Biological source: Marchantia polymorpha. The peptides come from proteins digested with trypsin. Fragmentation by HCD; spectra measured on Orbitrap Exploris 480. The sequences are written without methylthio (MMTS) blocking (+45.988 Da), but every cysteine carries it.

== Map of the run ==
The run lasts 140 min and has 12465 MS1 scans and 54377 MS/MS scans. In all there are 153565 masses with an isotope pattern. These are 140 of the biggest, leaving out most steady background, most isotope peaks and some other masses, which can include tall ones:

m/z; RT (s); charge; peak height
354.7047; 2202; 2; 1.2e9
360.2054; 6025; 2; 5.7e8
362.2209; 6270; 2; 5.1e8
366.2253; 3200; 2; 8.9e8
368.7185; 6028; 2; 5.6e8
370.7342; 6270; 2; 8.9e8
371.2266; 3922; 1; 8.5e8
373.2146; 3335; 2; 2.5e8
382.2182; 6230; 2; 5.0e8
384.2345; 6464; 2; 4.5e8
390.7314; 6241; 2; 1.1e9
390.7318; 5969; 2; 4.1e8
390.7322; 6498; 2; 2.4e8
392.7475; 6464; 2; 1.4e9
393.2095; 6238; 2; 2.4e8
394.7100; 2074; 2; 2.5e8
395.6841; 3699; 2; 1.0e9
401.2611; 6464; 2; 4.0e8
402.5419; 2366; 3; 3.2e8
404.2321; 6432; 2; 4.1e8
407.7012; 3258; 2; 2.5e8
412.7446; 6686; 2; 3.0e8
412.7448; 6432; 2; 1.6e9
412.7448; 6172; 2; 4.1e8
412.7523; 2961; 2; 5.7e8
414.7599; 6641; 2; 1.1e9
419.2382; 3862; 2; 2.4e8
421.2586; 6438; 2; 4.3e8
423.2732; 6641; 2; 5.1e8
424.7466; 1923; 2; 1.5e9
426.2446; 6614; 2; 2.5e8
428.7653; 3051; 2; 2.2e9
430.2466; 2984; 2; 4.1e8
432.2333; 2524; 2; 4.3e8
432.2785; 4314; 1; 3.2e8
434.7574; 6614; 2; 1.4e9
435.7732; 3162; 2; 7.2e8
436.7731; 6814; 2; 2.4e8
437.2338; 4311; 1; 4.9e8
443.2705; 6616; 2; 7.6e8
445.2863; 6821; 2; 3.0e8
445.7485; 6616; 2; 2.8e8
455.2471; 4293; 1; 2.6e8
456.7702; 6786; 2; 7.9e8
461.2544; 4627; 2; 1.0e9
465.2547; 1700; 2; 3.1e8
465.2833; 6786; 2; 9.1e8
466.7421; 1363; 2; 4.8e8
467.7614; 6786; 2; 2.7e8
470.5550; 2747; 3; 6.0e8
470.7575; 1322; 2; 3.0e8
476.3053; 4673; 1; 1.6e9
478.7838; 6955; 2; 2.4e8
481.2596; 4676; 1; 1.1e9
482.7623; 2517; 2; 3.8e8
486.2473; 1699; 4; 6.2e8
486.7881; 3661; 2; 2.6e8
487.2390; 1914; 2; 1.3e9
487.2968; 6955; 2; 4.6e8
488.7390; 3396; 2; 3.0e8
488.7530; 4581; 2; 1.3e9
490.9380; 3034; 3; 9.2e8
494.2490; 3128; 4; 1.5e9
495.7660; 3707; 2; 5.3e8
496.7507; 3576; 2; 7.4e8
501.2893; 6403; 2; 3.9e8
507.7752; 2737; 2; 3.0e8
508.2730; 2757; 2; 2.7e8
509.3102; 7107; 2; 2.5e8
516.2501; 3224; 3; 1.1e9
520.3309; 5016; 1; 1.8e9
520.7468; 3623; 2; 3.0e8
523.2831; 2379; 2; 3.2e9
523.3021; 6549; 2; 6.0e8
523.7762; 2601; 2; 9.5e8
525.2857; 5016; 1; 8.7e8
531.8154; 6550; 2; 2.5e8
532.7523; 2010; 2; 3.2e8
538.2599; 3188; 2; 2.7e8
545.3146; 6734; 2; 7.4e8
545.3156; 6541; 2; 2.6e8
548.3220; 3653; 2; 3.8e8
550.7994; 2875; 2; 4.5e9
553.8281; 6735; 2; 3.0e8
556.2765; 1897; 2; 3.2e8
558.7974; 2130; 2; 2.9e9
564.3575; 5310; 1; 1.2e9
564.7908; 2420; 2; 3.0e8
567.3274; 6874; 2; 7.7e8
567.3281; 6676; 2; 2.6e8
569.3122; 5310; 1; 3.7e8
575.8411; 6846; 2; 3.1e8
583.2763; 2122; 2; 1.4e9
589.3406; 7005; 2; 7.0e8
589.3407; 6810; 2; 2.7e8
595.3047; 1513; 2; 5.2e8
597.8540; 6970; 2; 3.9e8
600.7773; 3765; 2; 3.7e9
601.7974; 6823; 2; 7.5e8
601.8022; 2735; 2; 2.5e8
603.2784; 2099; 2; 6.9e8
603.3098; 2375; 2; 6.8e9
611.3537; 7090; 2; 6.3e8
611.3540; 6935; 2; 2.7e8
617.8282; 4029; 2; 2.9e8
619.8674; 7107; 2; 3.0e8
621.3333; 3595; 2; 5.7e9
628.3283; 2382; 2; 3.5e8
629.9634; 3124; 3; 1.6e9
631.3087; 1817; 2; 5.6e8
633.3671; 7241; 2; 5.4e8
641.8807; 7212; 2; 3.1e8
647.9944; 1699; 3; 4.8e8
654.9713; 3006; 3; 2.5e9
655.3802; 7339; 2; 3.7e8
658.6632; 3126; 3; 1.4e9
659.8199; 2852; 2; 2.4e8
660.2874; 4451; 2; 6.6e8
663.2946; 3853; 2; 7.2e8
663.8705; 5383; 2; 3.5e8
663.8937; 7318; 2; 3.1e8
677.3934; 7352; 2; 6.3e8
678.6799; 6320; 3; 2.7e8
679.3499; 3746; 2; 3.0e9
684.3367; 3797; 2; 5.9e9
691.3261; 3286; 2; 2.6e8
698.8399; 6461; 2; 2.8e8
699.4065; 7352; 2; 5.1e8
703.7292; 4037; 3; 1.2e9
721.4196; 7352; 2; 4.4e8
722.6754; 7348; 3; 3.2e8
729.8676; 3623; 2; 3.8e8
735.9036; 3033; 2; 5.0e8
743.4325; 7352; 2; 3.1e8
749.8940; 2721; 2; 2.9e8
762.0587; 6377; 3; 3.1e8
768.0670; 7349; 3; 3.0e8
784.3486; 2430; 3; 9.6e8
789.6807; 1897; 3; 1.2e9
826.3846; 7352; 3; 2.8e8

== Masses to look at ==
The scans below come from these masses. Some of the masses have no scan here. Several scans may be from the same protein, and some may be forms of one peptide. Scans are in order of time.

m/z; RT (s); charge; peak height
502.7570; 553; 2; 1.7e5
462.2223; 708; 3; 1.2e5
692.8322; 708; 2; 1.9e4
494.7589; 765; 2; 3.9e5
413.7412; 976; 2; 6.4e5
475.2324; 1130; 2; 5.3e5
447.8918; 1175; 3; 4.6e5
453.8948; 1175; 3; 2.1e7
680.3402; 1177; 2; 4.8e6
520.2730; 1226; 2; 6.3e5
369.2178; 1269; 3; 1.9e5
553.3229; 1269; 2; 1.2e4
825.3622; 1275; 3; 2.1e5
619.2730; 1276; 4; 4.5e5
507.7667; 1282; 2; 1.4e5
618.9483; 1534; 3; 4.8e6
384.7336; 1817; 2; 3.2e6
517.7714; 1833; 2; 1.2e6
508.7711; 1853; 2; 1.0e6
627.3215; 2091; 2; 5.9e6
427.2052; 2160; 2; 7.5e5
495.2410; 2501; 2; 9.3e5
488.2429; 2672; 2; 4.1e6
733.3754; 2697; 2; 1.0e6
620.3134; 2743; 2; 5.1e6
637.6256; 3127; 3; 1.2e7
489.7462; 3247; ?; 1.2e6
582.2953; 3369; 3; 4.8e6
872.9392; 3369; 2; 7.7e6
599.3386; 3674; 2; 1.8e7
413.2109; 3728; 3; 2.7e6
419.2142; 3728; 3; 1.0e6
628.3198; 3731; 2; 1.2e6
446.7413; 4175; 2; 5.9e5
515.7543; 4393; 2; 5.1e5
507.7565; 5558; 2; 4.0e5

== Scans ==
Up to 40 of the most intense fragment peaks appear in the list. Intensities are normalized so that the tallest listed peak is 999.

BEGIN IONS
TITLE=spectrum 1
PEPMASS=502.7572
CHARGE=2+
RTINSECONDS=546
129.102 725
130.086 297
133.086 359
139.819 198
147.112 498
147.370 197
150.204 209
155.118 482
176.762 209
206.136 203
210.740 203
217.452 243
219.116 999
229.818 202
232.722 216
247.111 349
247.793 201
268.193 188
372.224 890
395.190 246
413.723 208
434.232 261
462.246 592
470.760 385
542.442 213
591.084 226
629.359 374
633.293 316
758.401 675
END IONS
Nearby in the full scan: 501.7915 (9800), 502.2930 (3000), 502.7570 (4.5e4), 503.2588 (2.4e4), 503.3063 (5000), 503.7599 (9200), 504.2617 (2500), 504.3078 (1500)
Peak annotations: 129.102 y1-H2O, 130.086 y1-NH3, 147.112 y1, 219.116 a2, 247.111 b2, 372.224 y3, 470.760 p-CH4SO++, 629.359 y5, 633.293 b5, 758.401 y6
Proposed sequence: M(ox)VEKEPQK - 0.98
From: C2H2-type domain-containing protein (AXG93_93s1050, A0A176WS62)

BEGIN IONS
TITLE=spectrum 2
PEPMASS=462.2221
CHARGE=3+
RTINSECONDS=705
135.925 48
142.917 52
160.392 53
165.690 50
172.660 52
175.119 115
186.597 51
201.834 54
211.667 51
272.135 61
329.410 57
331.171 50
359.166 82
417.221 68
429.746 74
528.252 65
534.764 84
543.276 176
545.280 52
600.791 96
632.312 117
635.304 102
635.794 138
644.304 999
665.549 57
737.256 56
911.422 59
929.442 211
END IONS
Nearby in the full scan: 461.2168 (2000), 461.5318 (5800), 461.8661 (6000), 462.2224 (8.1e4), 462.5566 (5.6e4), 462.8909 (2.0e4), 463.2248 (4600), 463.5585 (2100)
Peak annotations: 175.119 y1, 272.135 y2-NH3, 359.166 SDR internal, 417.221 y3, 528.252 y4-NH3, 534.764 y9-NH3++, 543.276 y9++, 545.280 y4, 600.791 y10++, 632.312 y5, 635.304 y11-H2O++, 635.794 y11-NH3++, 644.304 y11++, 929.442 y8
Proposed sequence: PSDRPAESQQNR - 0.99
From: C3H1-type domain-containing protein (AXG93_2446s1180, A0A176W9I8)

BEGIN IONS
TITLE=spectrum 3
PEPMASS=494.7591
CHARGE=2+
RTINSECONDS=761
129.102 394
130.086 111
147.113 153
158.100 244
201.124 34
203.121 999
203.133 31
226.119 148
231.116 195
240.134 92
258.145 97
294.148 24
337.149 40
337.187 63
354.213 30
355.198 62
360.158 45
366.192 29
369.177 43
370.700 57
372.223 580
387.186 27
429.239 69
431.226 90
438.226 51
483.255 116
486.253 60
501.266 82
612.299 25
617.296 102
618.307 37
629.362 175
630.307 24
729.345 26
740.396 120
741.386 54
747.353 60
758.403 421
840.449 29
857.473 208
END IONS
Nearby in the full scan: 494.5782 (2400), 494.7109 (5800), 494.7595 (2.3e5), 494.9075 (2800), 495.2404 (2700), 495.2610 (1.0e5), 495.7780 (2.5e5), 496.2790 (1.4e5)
Against scan 1, this peptide measures about 16.00 Da lighter. The peaks in common include scan 1's y1, y3, y5 and y6. Moved by the same mass: scan 1's b2 to 231.116, b5 to 617.296.
Peak annotations: 129.102 y1-H2O, 130.086 y1-NH3, 147.113 y1, 203.121 a2, 226.119 PQ internal, 231.116 b2, 258.145 y2-NH3, 354.213 y3-H2O, 355.198 y3-NH3, 360.158 b3, 369.177 EKE-H2O internal, 370.700 y6-H2O++, 372.223 y3, 387.186 EKE internal, 429.239 y7++, 483.255 y4-H2O, 486.253 VEKE internal, 501.266 y4, 617.296 b5, 629.362 y5, 740.396 y6-H2O, 758.403 y6, 840.449 y7-NH3, 857.473 y7
Proposed sequence: MVEKEPQK - 0.99
From: C2H2-type domain-containing protein (AXG93_93s1050, A0A176WS62)

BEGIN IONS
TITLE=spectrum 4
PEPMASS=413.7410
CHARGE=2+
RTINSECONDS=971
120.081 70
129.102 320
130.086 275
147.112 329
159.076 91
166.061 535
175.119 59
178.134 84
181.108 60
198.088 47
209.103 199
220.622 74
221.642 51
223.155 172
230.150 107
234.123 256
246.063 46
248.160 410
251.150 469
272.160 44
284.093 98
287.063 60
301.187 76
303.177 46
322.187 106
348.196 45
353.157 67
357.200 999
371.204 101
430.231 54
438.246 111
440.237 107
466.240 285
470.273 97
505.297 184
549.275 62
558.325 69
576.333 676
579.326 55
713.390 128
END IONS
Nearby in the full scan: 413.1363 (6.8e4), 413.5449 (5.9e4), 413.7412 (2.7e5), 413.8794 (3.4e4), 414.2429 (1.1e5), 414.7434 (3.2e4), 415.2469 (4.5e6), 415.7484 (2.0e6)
Peak annotations: 129.102 y1-H2O, 130.086 y1-NH3, 147.112 y1, 159.076 AS internal, 181.108 HA-CO internal, 209.103 HA internal, 223.155 a2, 230.150 y2-H2O, 248.160 y2, 251.150 b2, 272.160 GIT internal, 322.187 b3, 348.196 y7-H2O++, 353.157 HASG internal, 357.200 y7++, 438.246 a5, 466.240 b5, 505.297 y5, 558.325 y6-H2O, 576.333 y6, 579.326 b6, 713.390 y7
Proposed sequence: IHASGITK - 0.99
From: AAA+ ATPase domain-containing protein (AXG93_2550s1050, A0A176VLC5)

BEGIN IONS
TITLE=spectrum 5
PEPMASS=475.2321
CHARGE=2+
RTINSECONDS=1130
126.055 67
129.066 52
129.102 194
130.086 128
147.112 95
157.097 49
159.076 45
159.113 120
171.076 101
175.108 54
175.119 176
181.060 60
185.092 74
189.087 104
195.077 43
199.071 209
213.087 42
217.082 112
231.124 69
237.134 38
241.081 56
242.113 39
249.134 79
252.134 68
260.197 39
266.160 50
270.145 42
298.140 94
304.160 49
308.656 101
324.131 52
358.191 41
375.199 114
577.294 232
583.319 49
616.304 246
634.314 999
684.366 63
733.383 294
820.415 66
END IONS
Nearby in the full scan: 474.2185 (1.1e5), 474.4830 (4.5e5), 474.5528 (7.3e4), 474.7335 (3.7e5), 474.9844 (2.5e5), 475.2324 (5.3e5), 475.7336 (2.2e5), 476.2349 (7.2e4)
Peak annotations: 129.102 VG-CO internal, 157.097 VG internal, 159.076 GT internal, 175.119 y1, 189.087 a2, 199.071 b2-H2O, 217.082 b2, 298.140 b3-H2O, 304.160 y2, 308.656 y6-H2O++, 358.191 y7-H2O++, 375.199 y3, 577.294 y5, 616.304 y6-H2O, 634.314 y6, 733.383 y7, 820.415 y8
Proposed sequence: ESVGTTAER - 0.99
From: C2H2-type domain-containing protein (AXG93_93s1050, A0A176WS62)

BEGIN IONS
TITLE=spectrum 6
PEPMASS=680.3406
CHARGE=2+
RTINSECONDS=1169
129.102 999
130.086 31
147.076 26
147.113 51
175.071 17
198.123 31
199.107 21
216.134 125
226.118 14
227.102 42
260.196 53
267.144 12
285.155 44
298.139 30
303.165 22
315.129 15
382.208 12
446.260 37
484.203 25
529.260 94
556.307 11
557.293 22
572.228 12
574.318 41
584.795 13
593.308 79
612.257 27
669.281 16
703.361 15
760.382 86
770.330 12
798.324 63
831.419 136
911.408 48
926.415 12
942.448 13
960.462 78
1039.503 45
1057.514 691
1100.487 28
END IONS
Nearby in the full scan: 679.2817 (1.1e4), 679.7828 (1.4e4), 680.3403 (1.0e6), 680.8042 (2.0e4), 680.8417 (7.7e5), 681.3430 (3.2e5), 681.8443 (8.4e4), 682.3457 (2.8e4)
Peak annotations: 129.102 y1-H2O, 130.086 y1-NH3, 147.076 a2, 147.113 y1, 175.071 b2, 198.123 SK-H2O internal, 199.107 PE-CO internal, 216.134 SK internal, 227.102 PE internal, 260.196 y2, 285.155 b3-H2O, 298.139 PEA internal, 303.165 b3, 315.129 GEQ internal, 382.208 b4-H2O, 446.260 y4, 484.203 PEAGE internal, 529.260 b5, 556.307 y5-H2O, 557.293 y5-NH3, 574.318 y5, 584.795 y11-NH3++, 593.308 y11++, 612.257 PEAGEQ internal, 703.361 y6, 760.382 y7, 831.419 y8, 942.448 y9-H2O, 960.462 y9, 1039.503 y10-H2O, 1057.514 y10, 1100.487 b11
Proposed sequence: SSKPEAGEQGELK - 0.99
From: C2H2-type domain-containing protein (AXG93_93s1050, A0A176WS62)

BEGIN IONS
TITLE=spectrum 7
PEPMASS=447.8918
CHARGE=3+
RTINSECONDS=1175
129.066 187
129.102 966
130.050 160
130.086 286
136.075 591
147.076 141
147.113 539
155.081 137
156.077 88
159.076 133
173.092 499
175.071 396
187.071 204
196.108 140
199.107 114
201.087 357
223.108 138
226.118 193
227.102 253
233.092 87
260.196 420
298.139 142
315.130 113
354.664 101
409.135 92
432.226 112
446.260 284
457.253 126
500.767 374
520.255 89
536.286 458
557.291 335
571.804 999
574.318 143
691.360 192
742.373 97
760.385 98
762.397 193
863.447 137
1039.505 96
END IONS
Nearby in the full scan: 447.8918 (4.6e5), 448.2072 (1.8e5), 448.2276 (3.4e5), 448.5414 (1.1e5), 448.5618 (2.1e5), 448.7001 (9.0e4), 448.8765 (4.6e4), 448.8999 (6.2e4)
Peak annotations: 129.102 y1-H2O, 130.086 y1-NH3, 147.076 a2, 147.113 y1, 175.071 b2, 260.196 y2, 315.130 GEQ internal, 446.260 y4, 520.255 y10++, 557.291 y5-NH3, 574.318 y5, 742.373 y7-H2O, 760.385 y7, 1039.505 y10
Proposed sequence: SSKPE(-h2o)AGEQGELK - 0.30 / SSKPEAGE(-h2o)QGELK - 0.05 / other - 0.65
Positional isomers that this scan does not fully resolve.
From: C2H2-type domain-containing protein (AXG93_93s1050, A0A176WS62), if the peptide is right

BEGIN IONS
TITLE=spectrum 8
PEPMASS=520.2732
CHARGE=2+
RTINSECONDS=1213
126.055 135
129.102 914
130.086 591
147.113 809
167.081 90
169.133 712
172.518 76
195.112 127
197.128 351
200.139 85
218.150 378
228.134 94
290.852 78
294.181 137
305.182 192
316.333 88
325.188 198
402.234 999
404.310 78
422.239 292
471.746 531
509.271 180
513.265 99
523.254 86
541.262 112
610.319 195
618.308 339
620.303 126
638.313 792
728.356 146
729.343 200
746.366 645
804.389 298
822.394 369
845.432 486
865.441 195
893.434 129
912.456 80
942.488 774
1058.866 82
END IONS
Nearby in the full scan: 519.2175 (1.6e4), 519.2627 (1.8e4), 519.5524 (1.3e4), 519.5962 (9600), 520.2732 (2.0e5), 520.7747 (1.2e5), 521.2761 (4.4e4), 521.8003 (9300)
Peak annotations: 129.102 y1-H2O, 130.086 y1-NH3, 147.113 y1, 169.133 PV-CO internal, 195.112 b2, 197.128 PV internal, 200.139 y2-H2O, 218.150 y2, 228.134 VQ internal, 294.181 b3, 305.182 y3, 325.188 PVQ internal, 402.234 y4, 422.239 b4, 471.746 y9++, 509.271 b5, 513.265 y5-H2O, 541.262 PVQSE internal, 610.319 a6, 618.308 y6, 620.303 b6-H2O, 638.313 b6, 728.356 y7-H2O, 729.343 y7-NH3, 746.366 y7, 804.389 b8-H2O, 822.394 b8, 845.432 y8, 865.441 a9, 893.434 b9, 942.488 y9
Proposed sequence: PPVQSEPSAK - 0.99
From: C2H2-type domain-containing protein (AXG93_93s1050, A0A176WS62)

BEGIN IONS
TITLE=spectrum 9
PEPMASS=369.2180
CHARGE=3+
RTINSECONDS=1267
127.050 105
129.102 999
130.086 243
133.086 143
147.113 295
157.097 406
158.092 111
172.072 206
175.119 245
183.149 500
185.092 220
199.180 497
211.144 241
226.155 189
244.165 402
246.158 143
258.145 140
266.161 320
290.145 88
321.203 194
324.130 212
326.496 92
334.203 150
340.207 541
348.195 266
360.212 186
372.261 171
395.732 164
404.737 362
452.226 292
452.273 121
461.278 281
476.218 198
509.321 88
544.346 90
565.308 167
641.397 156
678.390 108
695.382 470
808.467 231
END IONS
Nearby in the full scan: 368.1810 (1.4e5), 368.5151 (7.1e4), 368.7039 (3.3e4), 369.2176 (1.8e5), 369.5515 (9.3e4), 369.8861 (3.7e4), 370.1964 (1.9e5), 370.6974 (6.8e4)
Peak annotations: 129.102 y1-H2O, 130.086 y1-NH3, 147.113 y1, 157.097 a2, 185.092 b2, 226.155 y2-H2O, 244.165 y2, 324.130 GEH internal, 340.207 y9+++, 348.195 y6++, 372.261 y3, 395.732 y7-H2O++, 404.737 y7++, 452.226 GEHK internal, 452.273 y8-H2O++, 461.278 y8++, 509.321 y4, 695.382 y6, 808.467 y7
Proposed sequence: SPLLGEHKPK - 0.99
From: PH domain-containing protein (AXG93_3437s1080, A0A176VZ43)

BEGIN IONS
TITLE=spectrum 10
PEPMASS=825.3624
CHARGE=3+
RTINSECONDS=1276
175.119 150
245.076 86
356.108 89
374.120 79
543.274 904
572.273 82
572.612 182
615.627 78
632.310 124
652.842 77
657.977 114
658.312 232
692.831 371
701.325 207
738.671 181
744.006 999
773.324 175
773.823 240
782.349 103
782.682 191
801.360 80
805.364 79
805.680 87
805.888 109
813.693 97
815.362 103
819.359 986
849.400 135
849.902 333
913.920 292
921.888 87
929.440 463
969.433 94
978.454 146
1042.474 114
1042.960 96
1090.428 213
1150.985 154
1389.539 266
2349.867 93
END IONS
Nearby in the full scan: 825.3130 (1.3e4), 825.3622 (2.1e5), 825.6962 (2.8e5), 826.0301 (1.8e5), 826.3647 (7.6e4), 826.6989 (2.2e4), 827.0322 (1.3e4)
Against scan 2, this peptide measures about 1089.42 Da heavier. Recurring here: scan 2's y1, y5, y8 and y9++.
Peak annotations: 175.119 y1, 245.076 b2, 356.108 b3-H2O, 374.120 b3, 543.274 y9++, 632.310 y5, 692.831 y12++, 744.006 y19+++, 773.324 b13++, 773.823 b13++ isotope, 782.349 y20+++, 782.682 y20+++ isotope, 805.888 y14-NH3++, 815.362 y7-NH3, 819.359 p-H2O+++, 849.400 y15-NH3++, 913.920 y16-NH3++, 921.888 b16++, 929.440 y8, 1042.474 y18-NH3++, 1090.428 b9, 1389.539 b12
Proposed sequence: EDEEQESSRPSDRPAESQQNR - 0.90
From: C3H1-type domain-containing protein (AXG93_2446s1180, A0A176W9I8)

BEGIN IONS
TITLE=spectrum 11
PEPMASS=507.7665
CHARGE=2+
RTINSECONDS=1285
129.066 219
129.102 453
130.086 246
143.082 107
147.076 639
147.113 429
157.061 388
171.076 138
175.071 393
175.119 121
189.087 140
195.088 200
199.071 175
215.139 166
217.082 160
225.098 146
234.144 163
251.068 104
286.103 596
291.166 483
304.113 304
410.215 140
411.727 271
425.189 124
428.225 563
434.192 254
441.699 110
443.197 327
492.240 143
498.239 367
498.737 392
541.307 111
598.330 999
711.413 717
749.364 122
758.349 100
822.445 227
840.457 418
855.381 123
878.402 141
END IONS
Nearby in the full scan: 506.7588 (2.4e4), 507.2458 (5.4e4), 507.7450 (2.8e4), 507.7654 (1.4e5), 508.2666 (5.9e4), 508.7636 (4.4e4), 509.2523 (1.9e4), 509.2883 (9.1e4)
Peak annotations: 129.102 y1-H2O, 130.086 y1-NH3, 147.076 a2, 147.113 y1, 157.061 b2-H2O, 175.071 b2, 189.087 SE-CO internal, 195.088 HG internal, 199.071 SE-H2O internal, 217.082 SE internal, 234.144 y2, 286.103 b3-H2O, 291.166 y3, 304.113 b3, 410.215 y4-H2O, 411.727 y8-H2O++, 428.225 y4, 541.307 y5, 598.330 y6, 711.413 y7, 822.445 y8-H2O, 840.457 y8
Proposed sequence: SSELGIHGSK - 0.90
From: PH domain-containing protein (AXG93_3437s1080, A0A176VZ43)

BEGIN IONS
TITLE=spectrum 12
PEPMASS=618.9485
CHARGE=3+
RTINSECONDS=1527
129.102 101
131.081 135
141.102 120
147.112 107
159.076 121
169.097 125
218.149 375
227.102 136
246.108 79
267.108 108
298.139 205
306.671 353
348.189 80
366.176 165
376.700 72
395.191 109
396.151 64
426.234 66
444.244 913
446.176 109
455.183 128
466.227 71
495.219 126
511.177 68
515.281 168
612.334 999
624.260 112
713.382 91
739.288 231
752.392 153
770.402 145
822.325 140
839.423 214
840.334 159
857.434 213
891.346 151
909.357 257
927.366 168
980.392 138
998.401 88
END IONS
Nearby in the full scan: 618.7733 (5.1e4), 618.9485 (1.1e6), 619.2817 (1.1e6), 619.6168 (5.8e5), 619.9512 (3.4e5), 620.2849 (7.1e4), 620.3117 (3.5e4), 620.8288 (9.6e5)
Peak annotations: 129.102 y1-H2O, 131.081 SA-CO internal, 141.102 PA-CO internal, 147.112 y1, 159.076 SA internal, 169.097 PA internal, 218.149 y2, 227.102 PE internal, 246.108 SAS internal, 267.108 EH internal, 298.139 APE internal, 306.671 y6++, 348.189 y7-H2O++, 366.176 b3, 376.700 y8-H2O++, 395.191 PAPE internal, 396.151 EHE internal, 426.234 y4-H2O, 444.244 y4, 455.183 b8-H2O++, 466.227 PAPEA internal, 495.219 b4, 511.177 HEED internal, 515.281 y5, 612.334 y6, 624.260 b5, 713.382 y7, 739.288 b6, 752.392 y8-H2O, 770.402 y8, 822.325 b7-H2O, 839.423 y9-H2O, 840.334 b7, 857.434 y9, 909.357 b8-H2O, 927.366 b8, 980.392 b9-H2O, 998.401 b9
Proposed sequence: VEHEEDTSASGTPAPEAK - 0.99
From: C2H2-type domain-containing protein (AXG93_93s1050, A0A176WS62)

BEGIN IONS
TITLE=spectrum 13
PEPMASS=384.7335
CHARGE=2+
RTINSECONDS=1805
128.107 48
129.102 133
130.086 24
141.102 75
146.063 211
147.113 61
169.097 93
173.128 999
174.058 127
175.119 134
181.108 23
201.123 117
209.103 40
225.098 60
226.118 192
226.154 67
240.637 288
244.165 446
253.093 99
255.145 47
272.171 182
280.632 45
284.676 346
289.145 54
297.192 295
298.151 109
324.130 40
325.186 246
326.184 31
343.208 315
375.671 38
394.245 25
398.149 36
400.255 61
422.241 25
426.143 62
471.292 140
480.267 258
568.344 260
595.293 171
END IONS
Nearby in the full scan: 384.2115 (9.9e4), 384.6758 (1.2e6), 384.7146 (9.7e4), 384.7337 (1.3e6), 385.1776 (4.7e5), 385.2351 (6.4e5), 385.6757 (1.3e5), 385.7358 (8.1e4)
Peak annotations: 129.102 y1-H2O, 130.086 y1-NH3, 141.102 PA-CO internal, 147.113 y1, 169.097 PA internal, 173.128 a2, 201.123 b2, 226.118 PAG internal, 226.154 y2-H2O, 244.165 y2, 284.676 y6++, 325.186 VPAG internal, 400.255 y4, 422.241 PAGVP internal, 471.292 y5, 568.344 y6
Proposed sequence: TVPAGVPK - 0.85 / other - 0.15
From: C2H2-type domain-containing protein (AXG93_93s1050, A0A176WS62)

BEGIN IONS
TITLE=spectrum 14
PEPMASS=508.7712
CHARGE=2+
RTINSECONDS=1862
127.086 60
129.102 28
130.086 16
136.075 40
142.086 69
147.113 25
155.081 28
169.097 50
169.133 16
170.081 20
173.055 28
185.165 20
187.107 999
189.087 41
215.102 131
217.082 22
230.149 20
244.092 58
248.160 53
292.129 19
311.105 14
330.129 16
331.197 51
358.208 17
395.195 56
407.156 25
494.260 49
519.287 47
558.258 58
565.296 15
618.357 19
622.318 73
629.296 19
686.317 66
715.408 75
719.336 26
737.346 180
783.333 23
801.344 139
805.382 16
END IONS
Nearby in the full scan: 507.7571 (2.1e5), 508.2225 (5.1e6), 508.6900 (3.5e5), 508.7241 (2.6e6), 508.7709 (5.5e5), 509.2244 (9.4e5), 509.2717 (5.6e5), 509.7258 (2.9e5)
Peak annotations: 155.081 b2-H2O, 358.208 y7++, 519.287 y5, 618.357 y6, 715.408 y7
Proposed sequence: ATEPVASVSR - 0.70 / other - 0.30
From: C2H2-type domain-containing protein (AXG93_93s1050, A0A176WS62), if the peptide is right

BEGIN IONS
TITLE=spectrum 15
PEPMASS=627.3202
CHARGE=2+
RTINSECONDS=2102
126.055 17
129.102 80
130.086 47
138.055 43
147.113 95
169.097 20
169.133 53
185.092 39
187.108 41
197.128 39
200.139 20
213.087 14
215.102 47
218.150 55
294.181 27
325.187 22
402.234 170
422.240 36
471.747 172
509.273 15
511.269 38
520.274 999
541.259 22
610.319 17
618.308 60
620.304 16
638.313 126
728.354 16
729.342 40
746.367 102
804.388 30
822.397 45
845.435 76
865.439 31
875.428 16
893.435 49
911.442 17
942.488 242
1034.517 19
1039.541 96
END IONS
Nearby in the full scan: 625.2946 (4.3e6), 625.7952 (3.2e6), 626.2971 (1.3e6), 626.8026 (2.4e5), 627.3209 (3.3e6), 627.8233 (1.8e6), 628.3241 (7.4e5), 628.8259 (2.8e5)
Against scan 8, this peptide measures about 214.09 Da heavier. Recurring here: scan 8's y1, y2, y4, y6, y7, y8, y9 and y9++.
Peak annotations: 129.102 y1-H2O, 130.086 y1-NH3, 147.113 y1, 169.133 PV-CO internal, 185.092 PS internal, 187.108 a2, 197.128 PV internal, 200.139 y2-H2O, 213.087 DP internal, 215.102 b2, 218.150 y2, 294.181 PPV internal, 325.187 PVQ internal, 402.234 y4, 422.240 PPVQ internal, 471.747 y9++, 509.273 PPVQS internal, 511.269 y10-H2O++, 520.274 y10++, 541.259 PVQSE internal, 618.308 y6, 638.313 PPVQSE internal, 728.354 y7-H2O, 729.342 y7-NH3, 746.367 y7, 845.435 y8, 942.488 y9, 1039.541 y10
Proposed sequence: VDPPVQSEPSAK - 0.99
From: C2H2-type domain-containing protein (AXG93_93s1050, A0A176WS62)

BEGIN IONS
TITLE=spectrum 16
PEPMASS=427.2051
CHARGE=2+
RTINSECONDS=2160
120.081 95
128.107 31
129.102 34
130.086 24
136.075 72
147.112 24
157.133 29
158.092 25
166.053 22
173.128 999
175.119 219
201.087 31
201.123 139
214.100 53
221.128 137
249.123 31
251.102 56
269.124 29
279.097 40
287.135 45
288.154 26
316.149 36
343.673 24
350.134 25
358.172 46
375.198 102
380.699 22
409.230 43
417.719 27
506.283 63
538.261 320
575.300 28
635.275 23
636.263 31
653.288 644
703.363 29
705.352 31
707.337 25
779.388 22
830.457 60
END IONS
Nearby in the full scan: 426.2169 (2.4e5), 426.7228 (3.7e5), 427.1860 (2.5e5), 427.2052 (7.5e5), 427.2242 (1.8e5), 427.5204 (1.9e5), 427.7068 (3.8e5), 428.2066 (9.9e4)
Peak annotations: 136.075 immonium Y, 158.092 y1-NH3, 173.128 a2, 175.119 y1, 201.087 AE internal, 201.123 b2, 251.102 DY-CO internal, 279.097 DY internal, 287.135 y2-NH3, 288.154 a3, 316.149 b3, 350.134 DYA internal, 358.172 y3-NH3, 375.198 y3, 538.261 y4, 635.275 y5-H2O, 636.263 y5-NH3, 653.288 y5
Proposed sequence: SLDYAER - 0.95
From: Ribosomal protein L2 C-terminal domain-containing protein (AXG93_3114s1150, A0A176WA27)

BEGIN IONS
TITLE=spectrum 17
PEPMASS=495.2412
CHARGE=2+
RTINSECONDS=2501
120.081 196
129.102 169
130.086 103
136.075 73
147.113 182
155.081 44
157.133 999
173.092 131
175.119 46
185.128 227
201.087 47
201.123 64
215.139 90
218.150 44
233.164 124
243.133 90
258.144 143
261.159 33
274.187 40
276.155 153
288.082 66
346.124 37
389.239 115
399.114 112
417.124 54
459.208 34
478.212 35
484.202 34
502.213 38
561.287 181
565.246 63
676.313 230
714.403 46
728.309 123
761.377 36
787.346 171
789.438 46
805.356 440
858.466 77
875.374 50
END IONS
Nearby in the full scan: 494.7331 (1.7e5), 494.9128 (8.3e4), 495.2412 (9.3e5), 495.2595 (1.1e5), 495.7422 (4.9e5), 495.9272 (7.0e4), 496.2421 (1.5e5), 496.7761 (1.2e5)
Peak annotations: 129.102 y1-H2O, 130.086 y1-NH3, 147.113 y1, 157.133 a2, 185.128 b2, 215.139 LE-CO internal, 243.133 LE internal, 258.144 y2-H2O, 276.155 y2, 288.082 DGD internal, 389.239 y3, 417.124 EDGD internal, 561.287 y5, 676.313 y6, 787.346 y7-H2O, 805.356 y7
Proposed sequence: ALEDGDLEK - 0.99
From: PH domain-containing protein (AXG93_3437s1080, A0A176VZ43)

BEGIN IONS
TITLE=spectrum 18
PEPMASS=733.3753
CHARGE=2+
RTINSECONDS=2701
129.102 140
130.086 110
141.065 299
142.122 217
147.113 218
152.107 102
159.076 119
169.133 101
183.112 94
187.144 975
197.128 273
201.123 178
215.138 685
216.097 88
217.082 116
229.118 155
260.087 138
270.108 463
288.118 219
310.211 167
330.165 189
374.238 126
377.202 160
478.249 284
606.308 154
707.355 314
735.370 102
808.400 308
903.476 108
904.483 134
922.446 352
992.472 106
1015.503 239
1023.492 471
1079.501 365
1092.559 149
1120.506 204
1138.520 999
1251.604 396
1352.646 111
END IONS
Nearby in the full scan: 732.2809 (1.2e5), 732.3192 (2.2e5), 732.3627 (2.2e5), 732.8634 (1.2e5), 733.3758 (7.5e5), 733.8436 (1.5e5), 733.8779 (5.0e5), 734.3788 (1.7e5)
Peak annotations: 129.102 y1-H2O, 130.086 y1-NH3, 147.113 y1, 187.144 a2, 197.128 b2-H2O, 201.123 ID-CO internal, 215.138 b2, 216.097 TN internal, 217.082 DT internal, 229.118 ID internal, 310.211 b3-H2O, 330.165 TID internal, 377.202 y3, 478.249 y4, 606.308 y5, 707.355 y6, 808.400 y7, 922.446 y8, 1023.492 y9, 1120.506 y10-H2O, 1138.520 y10, 1251.604 y11, 1352.646 y12
Proposed sequence: LTIDTNTTQTTEK - 0.90
From: PH domain-containing protein (AXG93_3437s1080, A0A176VZ43)

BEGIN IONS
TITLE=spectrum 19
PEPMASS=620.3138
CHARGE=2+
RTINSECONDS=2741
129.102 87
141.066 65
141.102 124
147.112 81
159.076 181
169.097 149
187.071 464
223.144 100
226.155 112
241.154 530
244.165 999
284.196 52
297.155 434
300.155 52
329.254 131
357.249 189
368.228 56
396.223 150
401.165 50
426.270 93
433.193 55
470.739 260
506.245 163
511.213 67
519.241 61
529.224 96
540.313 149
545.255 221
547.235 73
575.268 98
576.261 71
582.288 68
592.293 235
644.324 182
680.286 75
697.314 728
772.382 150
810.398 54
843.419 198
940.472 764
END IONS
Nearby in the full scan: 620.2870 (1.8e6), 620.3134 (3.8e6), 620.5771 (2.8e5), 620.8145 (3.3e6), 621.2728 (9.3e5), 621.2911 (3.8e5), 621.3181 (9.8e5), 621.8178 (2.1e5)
Peak annotations: 129.102 y1-H2O, 141.102 PA-CO internal, 147.112 y1, 159.076 a2, 169.097 PA internal, 187.071 b2, 226.155 y2-H2O, 244.165 y2, 297.155 PAQ internal, 300.155 b3, 396.223 PAQV internal, 401.165 VGED internal, 470.739 y9++, 545.255 y5, 582.288 PAQVGE internal, 644.324 y6, 772.382 y7, 843.419 y8, 940.472 y9
Proposed sequence: GEIPAQVGEDPK - 0.99
From: C2H2-type domain-containing protein (AXG93_93s1050, A0A176WS62)

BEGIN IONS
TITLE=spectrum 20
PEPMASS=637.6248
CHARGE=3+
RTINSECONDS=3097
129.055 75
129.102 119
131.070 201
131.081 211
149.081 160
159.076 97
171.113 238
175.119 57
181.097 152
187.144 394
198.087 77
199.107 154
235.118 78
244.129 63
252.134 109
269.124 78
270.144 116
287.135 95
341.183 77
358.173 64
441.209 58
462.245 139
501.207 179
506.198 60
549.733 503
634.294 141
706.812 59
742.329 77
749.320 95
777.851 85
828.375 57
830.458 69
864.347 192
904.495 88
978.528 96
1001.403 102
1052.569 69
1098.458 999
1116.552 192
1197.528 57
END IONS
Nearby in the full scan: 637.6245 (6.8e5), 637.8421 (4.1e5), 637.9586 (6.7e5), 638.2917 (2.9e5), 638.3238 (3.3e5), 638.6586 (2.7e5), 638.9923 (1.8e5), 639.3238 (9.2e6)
Peak annotations: 131.081 a2, 159.076 b2, 171.113 AV internal, 175.119 y1, 181.097 PT-H2O internal, 199.107 PT internal, 235.118 PH internal, 244.129 TAA internal, 252.134 APT-H2O internal, 270.144 APT internal, 287.135 AAGS internal, 341.183 APTA internal, 462.245 y3, 501.207 y8++, 549.733 y9++, 634.294 y5, 706.812 y13++, 742.329 y14++, 749.320 y6, 777.851 y15++, 828.375 y16++, 864.347 y7, 1001.403 y8, 1098.458 y9, 1197.528 y10
Proposed sequence: SAPTAAGSAVPHDDGDTWR - 0.99
From: C2H2-type domain-containing protein (AXG93_93s1050, A0A176WS62)

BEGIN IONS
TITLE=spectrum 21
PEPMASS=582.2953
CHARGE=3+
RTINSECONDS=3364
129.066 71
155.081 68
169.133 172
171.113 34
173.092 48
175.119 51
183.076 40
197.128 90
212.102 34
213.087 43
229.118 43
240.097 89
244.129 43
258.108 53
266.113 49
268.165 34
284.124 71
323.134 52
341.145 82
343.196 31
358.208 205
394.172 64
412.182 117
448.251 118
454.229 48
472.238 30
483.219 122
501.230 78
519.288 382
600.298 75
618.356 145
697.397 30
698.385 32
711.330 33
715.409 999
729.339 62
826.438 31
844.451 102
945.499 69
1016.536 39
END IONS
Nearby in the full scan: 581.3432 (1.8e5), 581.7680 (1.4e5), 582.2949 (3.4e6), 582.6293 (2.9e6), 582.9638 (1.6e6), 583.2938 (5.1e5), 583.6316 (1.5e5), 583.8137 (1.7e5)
Peak annotations: 155.081 TA-H2O internal, 169.133 PV-CO internal, 171.113 AV internal, 173.092 TA internal, 175.119 y1, 197.128 PV internal, 229.118 VE internal, 240.097 b2-H2O, 244.129 TAA internal, 258.108 b2, 268.165 PVA internal, 341.145 b3-H2O, 343.196 TAAV internal, 358.208 y7++, 412.182 b4-H2O, 448.251 y4, 483.219 b5-H2O, 501.230 b5, 519.288 y5, 600.298 b6, 618.356 y6, 697.397 y7-H2O, 698.385 y7-NH3, 711.330 b7-H2O, 715.409 y7, 729.339 b7, 826.438 y8-H2O, 844.451 y8, 945.499 y9, 1016.536 y10
Proposed sequence: EQTAAVEATEPVASVSR - 0.99
From: C2H2-type domain-containing protein (AXG93_93s1050, A0A176WS62)

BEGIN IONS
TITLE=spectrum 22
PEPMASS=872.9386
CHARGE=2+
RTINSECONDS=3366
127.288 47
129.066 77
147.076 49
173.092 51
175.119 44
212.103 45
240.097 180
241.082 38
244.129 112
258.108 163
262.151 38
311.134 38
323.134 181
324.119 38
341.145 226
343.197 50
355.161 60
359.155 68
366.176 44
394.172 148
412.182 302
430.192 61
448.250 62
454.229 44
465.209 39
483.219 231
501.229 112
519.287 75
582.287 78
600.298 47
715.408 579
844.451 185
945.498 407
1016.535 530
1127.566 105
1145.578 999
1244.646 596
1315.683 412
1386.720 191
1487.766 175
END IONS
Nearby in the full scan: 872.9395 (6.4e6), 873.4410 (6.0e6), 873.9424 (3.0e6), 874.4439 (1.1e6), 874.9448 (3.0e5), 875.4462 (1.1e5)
Same neutral mass as scan 21, at another charge and at about the same time. Shared peaks include scan 21's b6, y1, y4, y5, y7, y8, y9 and y10.
Peak annotations: 173.092 TA internal, 175.119 y1, 240.097 b2-H2O, 241.082 b2-NH3, 244.129 TAA internal, 258.108 b2, 262.151 y2, 341.145 b3-H2O, 343.197 TAAV internal, 359.155 b3, 412.182 b4-H2O, 430.192 b4, 448.250 y4, 483.219 b5-H2O, 501.229 b5, 519.287 y5, 582.287 b6-H2O, 600.298 b6, 715.408 y7, 844.451 y8, 945.498 y9, 1016.535 y10, 1127.566 y11-H2O, 1145.578 y11, 1244.646 y12, 1315.683 y13, 1386.720 y14, 1487.766 y15
Proposed sequence: EQTAAVEATEPVASVSR - 0.99
From: C2H2-type domain-containing protein (AXG93_93s1050, A0A176WS62)

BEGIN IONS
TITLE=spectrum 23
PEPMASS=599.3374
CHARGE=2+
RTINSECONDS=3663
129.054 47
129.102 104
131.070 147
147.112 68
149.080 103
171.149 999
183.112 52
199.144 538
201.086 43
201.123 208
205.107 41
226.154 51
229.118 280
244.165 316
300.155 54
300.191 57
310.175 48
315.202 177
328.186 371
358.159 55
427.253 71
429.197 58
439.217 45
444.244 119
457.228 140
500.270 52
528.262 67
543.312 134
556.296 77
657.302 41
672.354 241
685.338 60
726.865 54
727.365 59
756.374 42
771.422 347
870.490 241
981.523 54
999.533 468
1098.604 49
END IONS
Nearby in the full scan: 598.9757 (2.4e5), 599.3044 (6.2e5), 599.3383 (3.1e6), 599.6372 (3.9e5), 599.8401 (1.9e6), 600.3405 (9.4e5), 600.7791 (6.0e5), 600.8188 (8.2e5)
Peak annotations: 129.102 y1-H2O, 147.112 y1, 171.149 a2, 199.144 b2, 201.086 EA internal, 201.123 VE-CO internal, 226.154 y2-H2O, 229.118 VE internal, 244.165 y2, 300.155 VEA internal, 300.191 a3, 310.175 b3-H2O, 315.202 y3, 328.186 b3, 358.159 EVE internal, 427.253 b4, 429.197 EVEA internal, 444.244 y4, 457.228 EVVE internal, 500.270 y9++, 543.312 y5, 672.354 y6, 771.422 y7, 870.490 y8, 981.523 y9-H2O, 999.533 y9, 1098.604 y10
Proposed sequence: VVEVVEVEAPK - 0.99
From: C2H2-type domain-containing protein (AXG93_93s1050, A0A176WS62)

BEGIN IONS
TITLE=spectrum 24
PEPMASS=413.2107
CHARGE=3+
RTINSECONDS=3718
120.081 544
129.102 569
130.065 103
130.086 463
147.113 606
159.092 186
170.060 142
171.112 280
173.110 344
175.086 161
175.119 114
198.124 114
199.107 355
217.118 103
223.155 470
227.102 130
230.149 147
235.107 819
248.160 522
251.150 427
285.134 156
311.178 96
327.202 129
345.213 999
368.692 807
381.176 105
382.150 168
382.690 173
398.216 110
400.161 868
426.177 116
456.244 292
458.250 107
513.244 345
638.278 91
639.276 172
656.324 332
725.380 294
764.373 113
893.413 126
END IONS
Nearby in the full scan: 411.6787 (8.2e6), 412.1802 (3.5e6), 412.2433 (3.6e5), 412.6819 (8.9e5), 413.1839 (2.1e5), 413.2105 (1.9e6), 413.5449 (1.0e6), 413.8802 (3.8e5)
Peak annotations: 120.081 immonium F, 129.102 y1-H2O, 130.086 y1-NH3, 147.113 y1, 171.112 PT-CO internal, 173.110 y3++, 199.107 PT internal, 223.155 HL-CO internal, 227.102 EP internal, 230.149 y2-H2O, 235.107 a2, 248.160 y2, 251.150 HL internal, 285.134 FH internal, 327.202 y3-H2O, 345.213 y3, 381.176 PT(-h2o)AE internal, 382.150 b3-H2O, 382.690 b7++, 398.216 FHL internal, 400.161 b3, 456.244 y4-H2O, 513.244 b4, 725.380 y7, 764.373 b7, 893.413 b8
Proposed sequence: DFHLPT(-h2o)AEPTK - 0.75 / DFHLPTAE(-h2o)PTK - 0.10 / other - 0.15
Positional isomers that this scan does not fully resolve.
From: C2H2-type domain-containing protein (AXG93_93s1050, A0A176WS62)

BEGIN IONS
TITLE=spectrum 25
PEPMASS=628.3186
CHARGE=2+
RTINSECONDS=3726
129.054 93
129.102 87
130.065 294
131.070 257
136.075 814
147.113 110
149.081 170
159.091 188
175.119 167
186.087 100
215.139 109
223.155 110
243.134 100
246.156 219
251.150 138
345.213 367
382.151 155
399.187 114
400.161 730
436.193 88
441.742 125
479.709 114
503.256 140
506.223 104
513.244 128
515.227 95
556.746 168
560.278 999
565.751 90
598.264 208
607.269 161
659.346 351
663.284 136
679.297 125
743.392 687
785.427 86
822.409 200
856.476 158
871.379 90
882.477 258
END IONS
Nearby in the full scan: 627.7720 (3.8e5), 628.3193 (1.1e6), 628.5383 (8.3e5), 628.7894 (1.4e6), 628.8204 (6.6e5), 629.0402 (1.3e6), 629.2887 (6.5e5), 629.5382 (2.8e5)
Peak annotations: 129.102 y1-H2O, 147.113 y1, 345.213 y3, 382.151 b3-H2O, 399.187 PTAE internal, 400.161 b3, 513.244 b4, 743.392 y7, 856.476 y8
Proposed sequence: DFHLPTAEPTK - 0.90
From: C2H2-type domain-containing protein (AXG93_93s1050, A0A176WS62)

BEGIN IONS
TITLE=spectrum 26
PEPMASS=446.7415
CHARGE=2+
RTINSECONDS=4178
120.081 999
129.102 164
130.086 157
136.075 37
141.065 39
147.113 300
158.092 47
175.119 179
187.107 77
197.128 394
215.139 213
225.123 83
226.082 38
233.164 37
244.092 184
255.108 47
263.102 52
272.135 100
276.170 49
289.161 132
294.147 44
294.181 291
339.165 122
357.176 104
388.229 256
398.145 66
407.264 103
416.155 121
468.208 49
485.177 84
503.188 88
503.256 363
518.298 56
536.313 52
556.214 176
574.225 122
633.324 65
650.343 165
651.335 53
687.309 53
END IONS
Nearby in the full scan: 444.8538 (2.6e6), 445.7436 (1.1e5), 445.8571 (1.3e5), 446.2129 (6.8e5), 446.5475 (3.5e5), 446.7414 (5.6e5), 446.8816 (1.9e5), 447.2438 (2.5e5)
Peak annotations: 120.081 immonium F, 129.102 y1-H2O, 130.086 y1-NH3, 147.113 y1, 215.139 a2, 225.123 b2-H2O, 226.082 NE-H2O internal, 244.092 NE internal, 276.170 y2-H2O, 294.181 y2, 339.165 b3-H2O, 357.176 b3, 407.264 y3, 468.208 b4-H2O, 518.298 y4-H2O, 633.324 y5-NH3, 650.343 y5
Proposed sequence: ELNELFK - 0.99
From: C3H1-type domain-containing protein (AXG93_2446s1180, A0A176W9I8)
Looks chimeric with: DYHSALFDVNR (3+, m/z 446.21): 175.119 y1, 289.161 y2, 388.229 y3, 416.155 b3, 503.188 b4, 503.256 y4, 574.225 b5, 687.309 b6

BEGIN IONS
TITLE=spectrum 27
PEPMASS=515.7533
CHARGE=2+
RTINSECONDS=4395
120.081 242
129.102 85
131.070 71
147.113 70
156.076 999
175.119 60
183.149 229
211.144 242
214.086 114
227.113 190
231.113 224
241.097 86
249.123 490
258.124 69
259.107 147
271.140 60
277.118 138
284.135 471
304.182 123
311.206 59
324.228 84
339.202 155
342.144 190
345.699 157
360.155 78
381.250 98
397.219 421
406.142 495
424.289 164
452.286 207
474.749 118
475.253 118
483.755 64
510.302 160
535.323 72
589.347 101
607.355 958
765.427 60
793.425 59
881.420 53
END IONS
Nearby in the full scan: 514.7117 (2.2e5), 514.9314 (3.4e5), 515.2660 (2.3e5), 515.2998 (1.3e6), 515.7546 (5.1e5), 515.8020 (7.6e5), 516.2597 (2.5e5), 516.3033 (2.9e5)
Peak annotations: 120.081 immonium F, 156.076 y1, 183.149 PL-CO internal, 211.144 PL internal, 227.113 y2, 249.123 a2, 259.107 b2-H2O, 277.118 b2, 284.135 y3, 304.182 y6++, 324.228 PLL internal, 360.155 b3-CH4SO, 381.250 PLLG internal, 397.219 y4, 406.142 b3-H2O, 452.286 PLLGA internal, 483.755 p-CH4SO++, 510.302 y5, 607.355 y6
Proposed sequence: EFM(ox)PLLGAH - 0.99
From: C2H2-type domain-containing protein (AXG93_93s1050, A0A176WS62)

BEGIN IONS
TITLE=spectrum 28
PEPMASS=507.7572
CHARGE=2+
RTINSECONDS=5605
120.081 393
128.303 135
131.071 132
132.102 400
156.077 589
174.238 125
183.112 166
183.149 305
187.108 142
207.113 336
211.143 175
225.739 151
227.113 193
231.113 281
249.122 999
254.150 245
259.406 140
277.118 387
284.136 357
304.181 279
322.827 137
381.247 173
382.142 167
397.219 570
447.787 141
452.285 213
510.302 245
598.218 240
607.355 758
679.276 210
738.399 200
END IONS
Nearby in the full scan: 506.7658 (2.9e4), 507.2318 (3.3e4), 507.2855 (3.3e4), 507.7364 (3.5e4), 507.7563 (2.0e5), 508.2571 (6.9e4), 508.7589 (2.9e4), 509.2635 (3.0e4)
Against scan 27, the neutral mass is about 15.99 Da lighter. The peaks in common include that scan's b2, y1, y2, y3, y4, y5, y6 and y6++.
Peak annotations: 120.081 immonium F, 156.077 y1, 183.149 PL-CO internal, 211.143 PL internal, 227.113 y2, 249.122 a2, 277.118 b2, 284.136 y3, 304.181 y6++, 381.247 PLLG internal, 397.219 y4, 452.285 PLLGA internal, 510.302 y5, 607.355 y6, 738.399 y7
Proposed sequence: EFMPLLGAH - 0.99
From: C2H2-type domain-containing protein (AXG93_93s1050, A0A176WS62)

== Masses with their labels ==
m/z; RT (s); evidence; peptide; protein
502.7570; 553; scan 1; M(ox)VEKEPQK; C2H2-type domain-containing protein (A0A176WS62)
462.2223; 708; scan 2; PSDRPAESQQNR; C3H1-type domain-containing protein (A0A176W9I8)
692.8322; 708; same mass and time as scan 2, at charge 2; PSDRPAESQQNR; C3H1-type domain-containing protein (A0A176W9I8)
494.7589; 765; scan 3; MVEKEPQK; C2H2-type domain-containing protein (A0A176WS62)
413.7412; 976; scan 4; IHASGITK; AAA+ ATPase domain-containing protein (A0A176VLC5)
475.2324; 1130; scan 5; ESVGTTAER; C2H2-type domain-containing protein (A0A176WS62)
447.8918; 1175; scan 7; SSKPE(-h2o)AGEQGELK (only a guess); C2H2-type domain-containing protein (A0A176WS62), if the peptide is right
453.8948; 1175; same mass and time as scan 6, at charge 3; SSKPEAGEQGELK; C2H2-type domain-containing protein (A0A176WS62)
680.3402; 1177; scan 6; SSKPEAGEQGELK; C2H2-type domain-containing protein (A0A176WS62)
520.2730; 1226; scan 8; PPVQSEPSAK; C2H2-type domain-containing protein (A0A176WS62)
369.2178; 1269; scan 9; SPLLGEHKPK; PH domain-containing protein (A0A176VZ43)
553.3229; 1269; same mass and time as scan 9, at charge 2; SPLLGEHKPK; PH domain-containing protein (A0A176VZ43)
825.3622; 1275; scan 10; EDEEQESSRPSDRPAESQQNR; C3H1-type domain-containing protein (A0A176W9I8)
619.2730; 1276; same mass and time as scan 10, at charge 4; EDEEQESSRPSDRPAESQQNR; C3H1-type domain-containing protein (A0A176W9I8)
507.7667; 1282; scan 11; SSELGIHGSK; PH domain-containing protein (A0A176VZ43)
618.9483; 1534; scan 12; VEHEEDTSASGTPAPEAK; C2H2-type domain-containing protein (A0A176WS62)
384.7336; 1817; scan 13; TVPAGVPK; C2H2-type domain-containing protein (A0A176WS62)
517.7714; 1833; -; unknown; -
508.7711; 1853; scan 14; ATEPVASVSR (uncertain); C2H2-type domain-containing protein (A0A176WS62), if the peptide is right
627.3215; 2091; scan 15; VDPPVQSEPSAK; C2H2-type domain-containing protein (A0A176WS62)
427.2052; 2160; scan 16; SLDYAER; Ribosomal protein L2 C-terminal domain-containing protein (A0A176WA27)
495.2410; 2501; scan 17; ALEDGDLEK; PH domain-containing protein (A0A176VZ43)
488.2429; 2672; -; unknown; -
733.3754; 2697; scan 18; LTIDTNTTQTTEK; PH domain-containing protein (A0A176VZ43)
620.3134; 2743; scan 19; GEIPAQVGEDPK; C2H2-type domain-containing protein (A0A176WS62)
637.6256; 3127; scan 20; SAPTAAGSAVPHDDGDTWR; C2H2-type domain-containing protein (A0A176WS62)
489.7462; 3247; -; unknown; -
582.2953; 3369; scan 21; EQTAAVEATEPVASVSR; C2H2-type domain-containing protein (A0A176WS62)
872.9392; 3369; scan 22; EQTAAVEATEPVASVSR; C2H2-type domain-containing protein (A0A176WS62)
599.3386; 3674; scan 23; VVEVVEVEAPK; C2H2-type domain-containing protein (A0A176WS62)
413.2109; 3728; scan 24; DFHLPT(-h2o)AEPTK (site uncertain); C2H2-type domain-containing protein (A0A176WS62)
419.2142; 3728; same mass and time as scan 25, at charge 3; DFHLPTAEPTK; C2H2-type domain-containing protein (A0A176WS62)
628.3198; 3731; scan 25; DFHLPTAEPTK; C2H2-type domain-containing protein (A0A176WS62)
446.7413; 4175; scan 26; ELNELFK; C3H1-type domain-containing protein (A0A176W9I8)
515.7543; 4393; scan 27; EFM(ox)PLLGAH; C2H2-type domain-containing protein (A0A176WS62)
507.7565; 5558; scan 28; EFMPLLGAH; C2H2-type domain-containing protein (A0A176WS62)

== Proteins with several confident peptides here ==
- Scans 1, 3, 5, 6, 8, 12, 13, 15, 19, 20, 21, 22, 23, 24, 25, 27 and 28: 13 peptides of C2H2-type domain-containing protein (AXG93_93s1050, A0A176WS62). These scans cover residues 881-892, 931-956, 964-982, 1042-1069, 1200-1208 and 1213-1265 of its 1338 residues. Scans 7 and 14 may belong here too.
- Scans 2, 10 and 26: 3 peptides of C3H1-type domain-containing protein (AXG93_2446s1180, A0A176W9I8). These scans cover residues 114-120 and 340-360 of its 411 residues.
- Scans 9, 11, 17 and 18: 4 peptides of PH domain-containing protein (AXG93_3437s1080, A0A176VZ43). These scans cover residues 402-411, 468-477, 487-499 and 980-988 of its 1062 residues.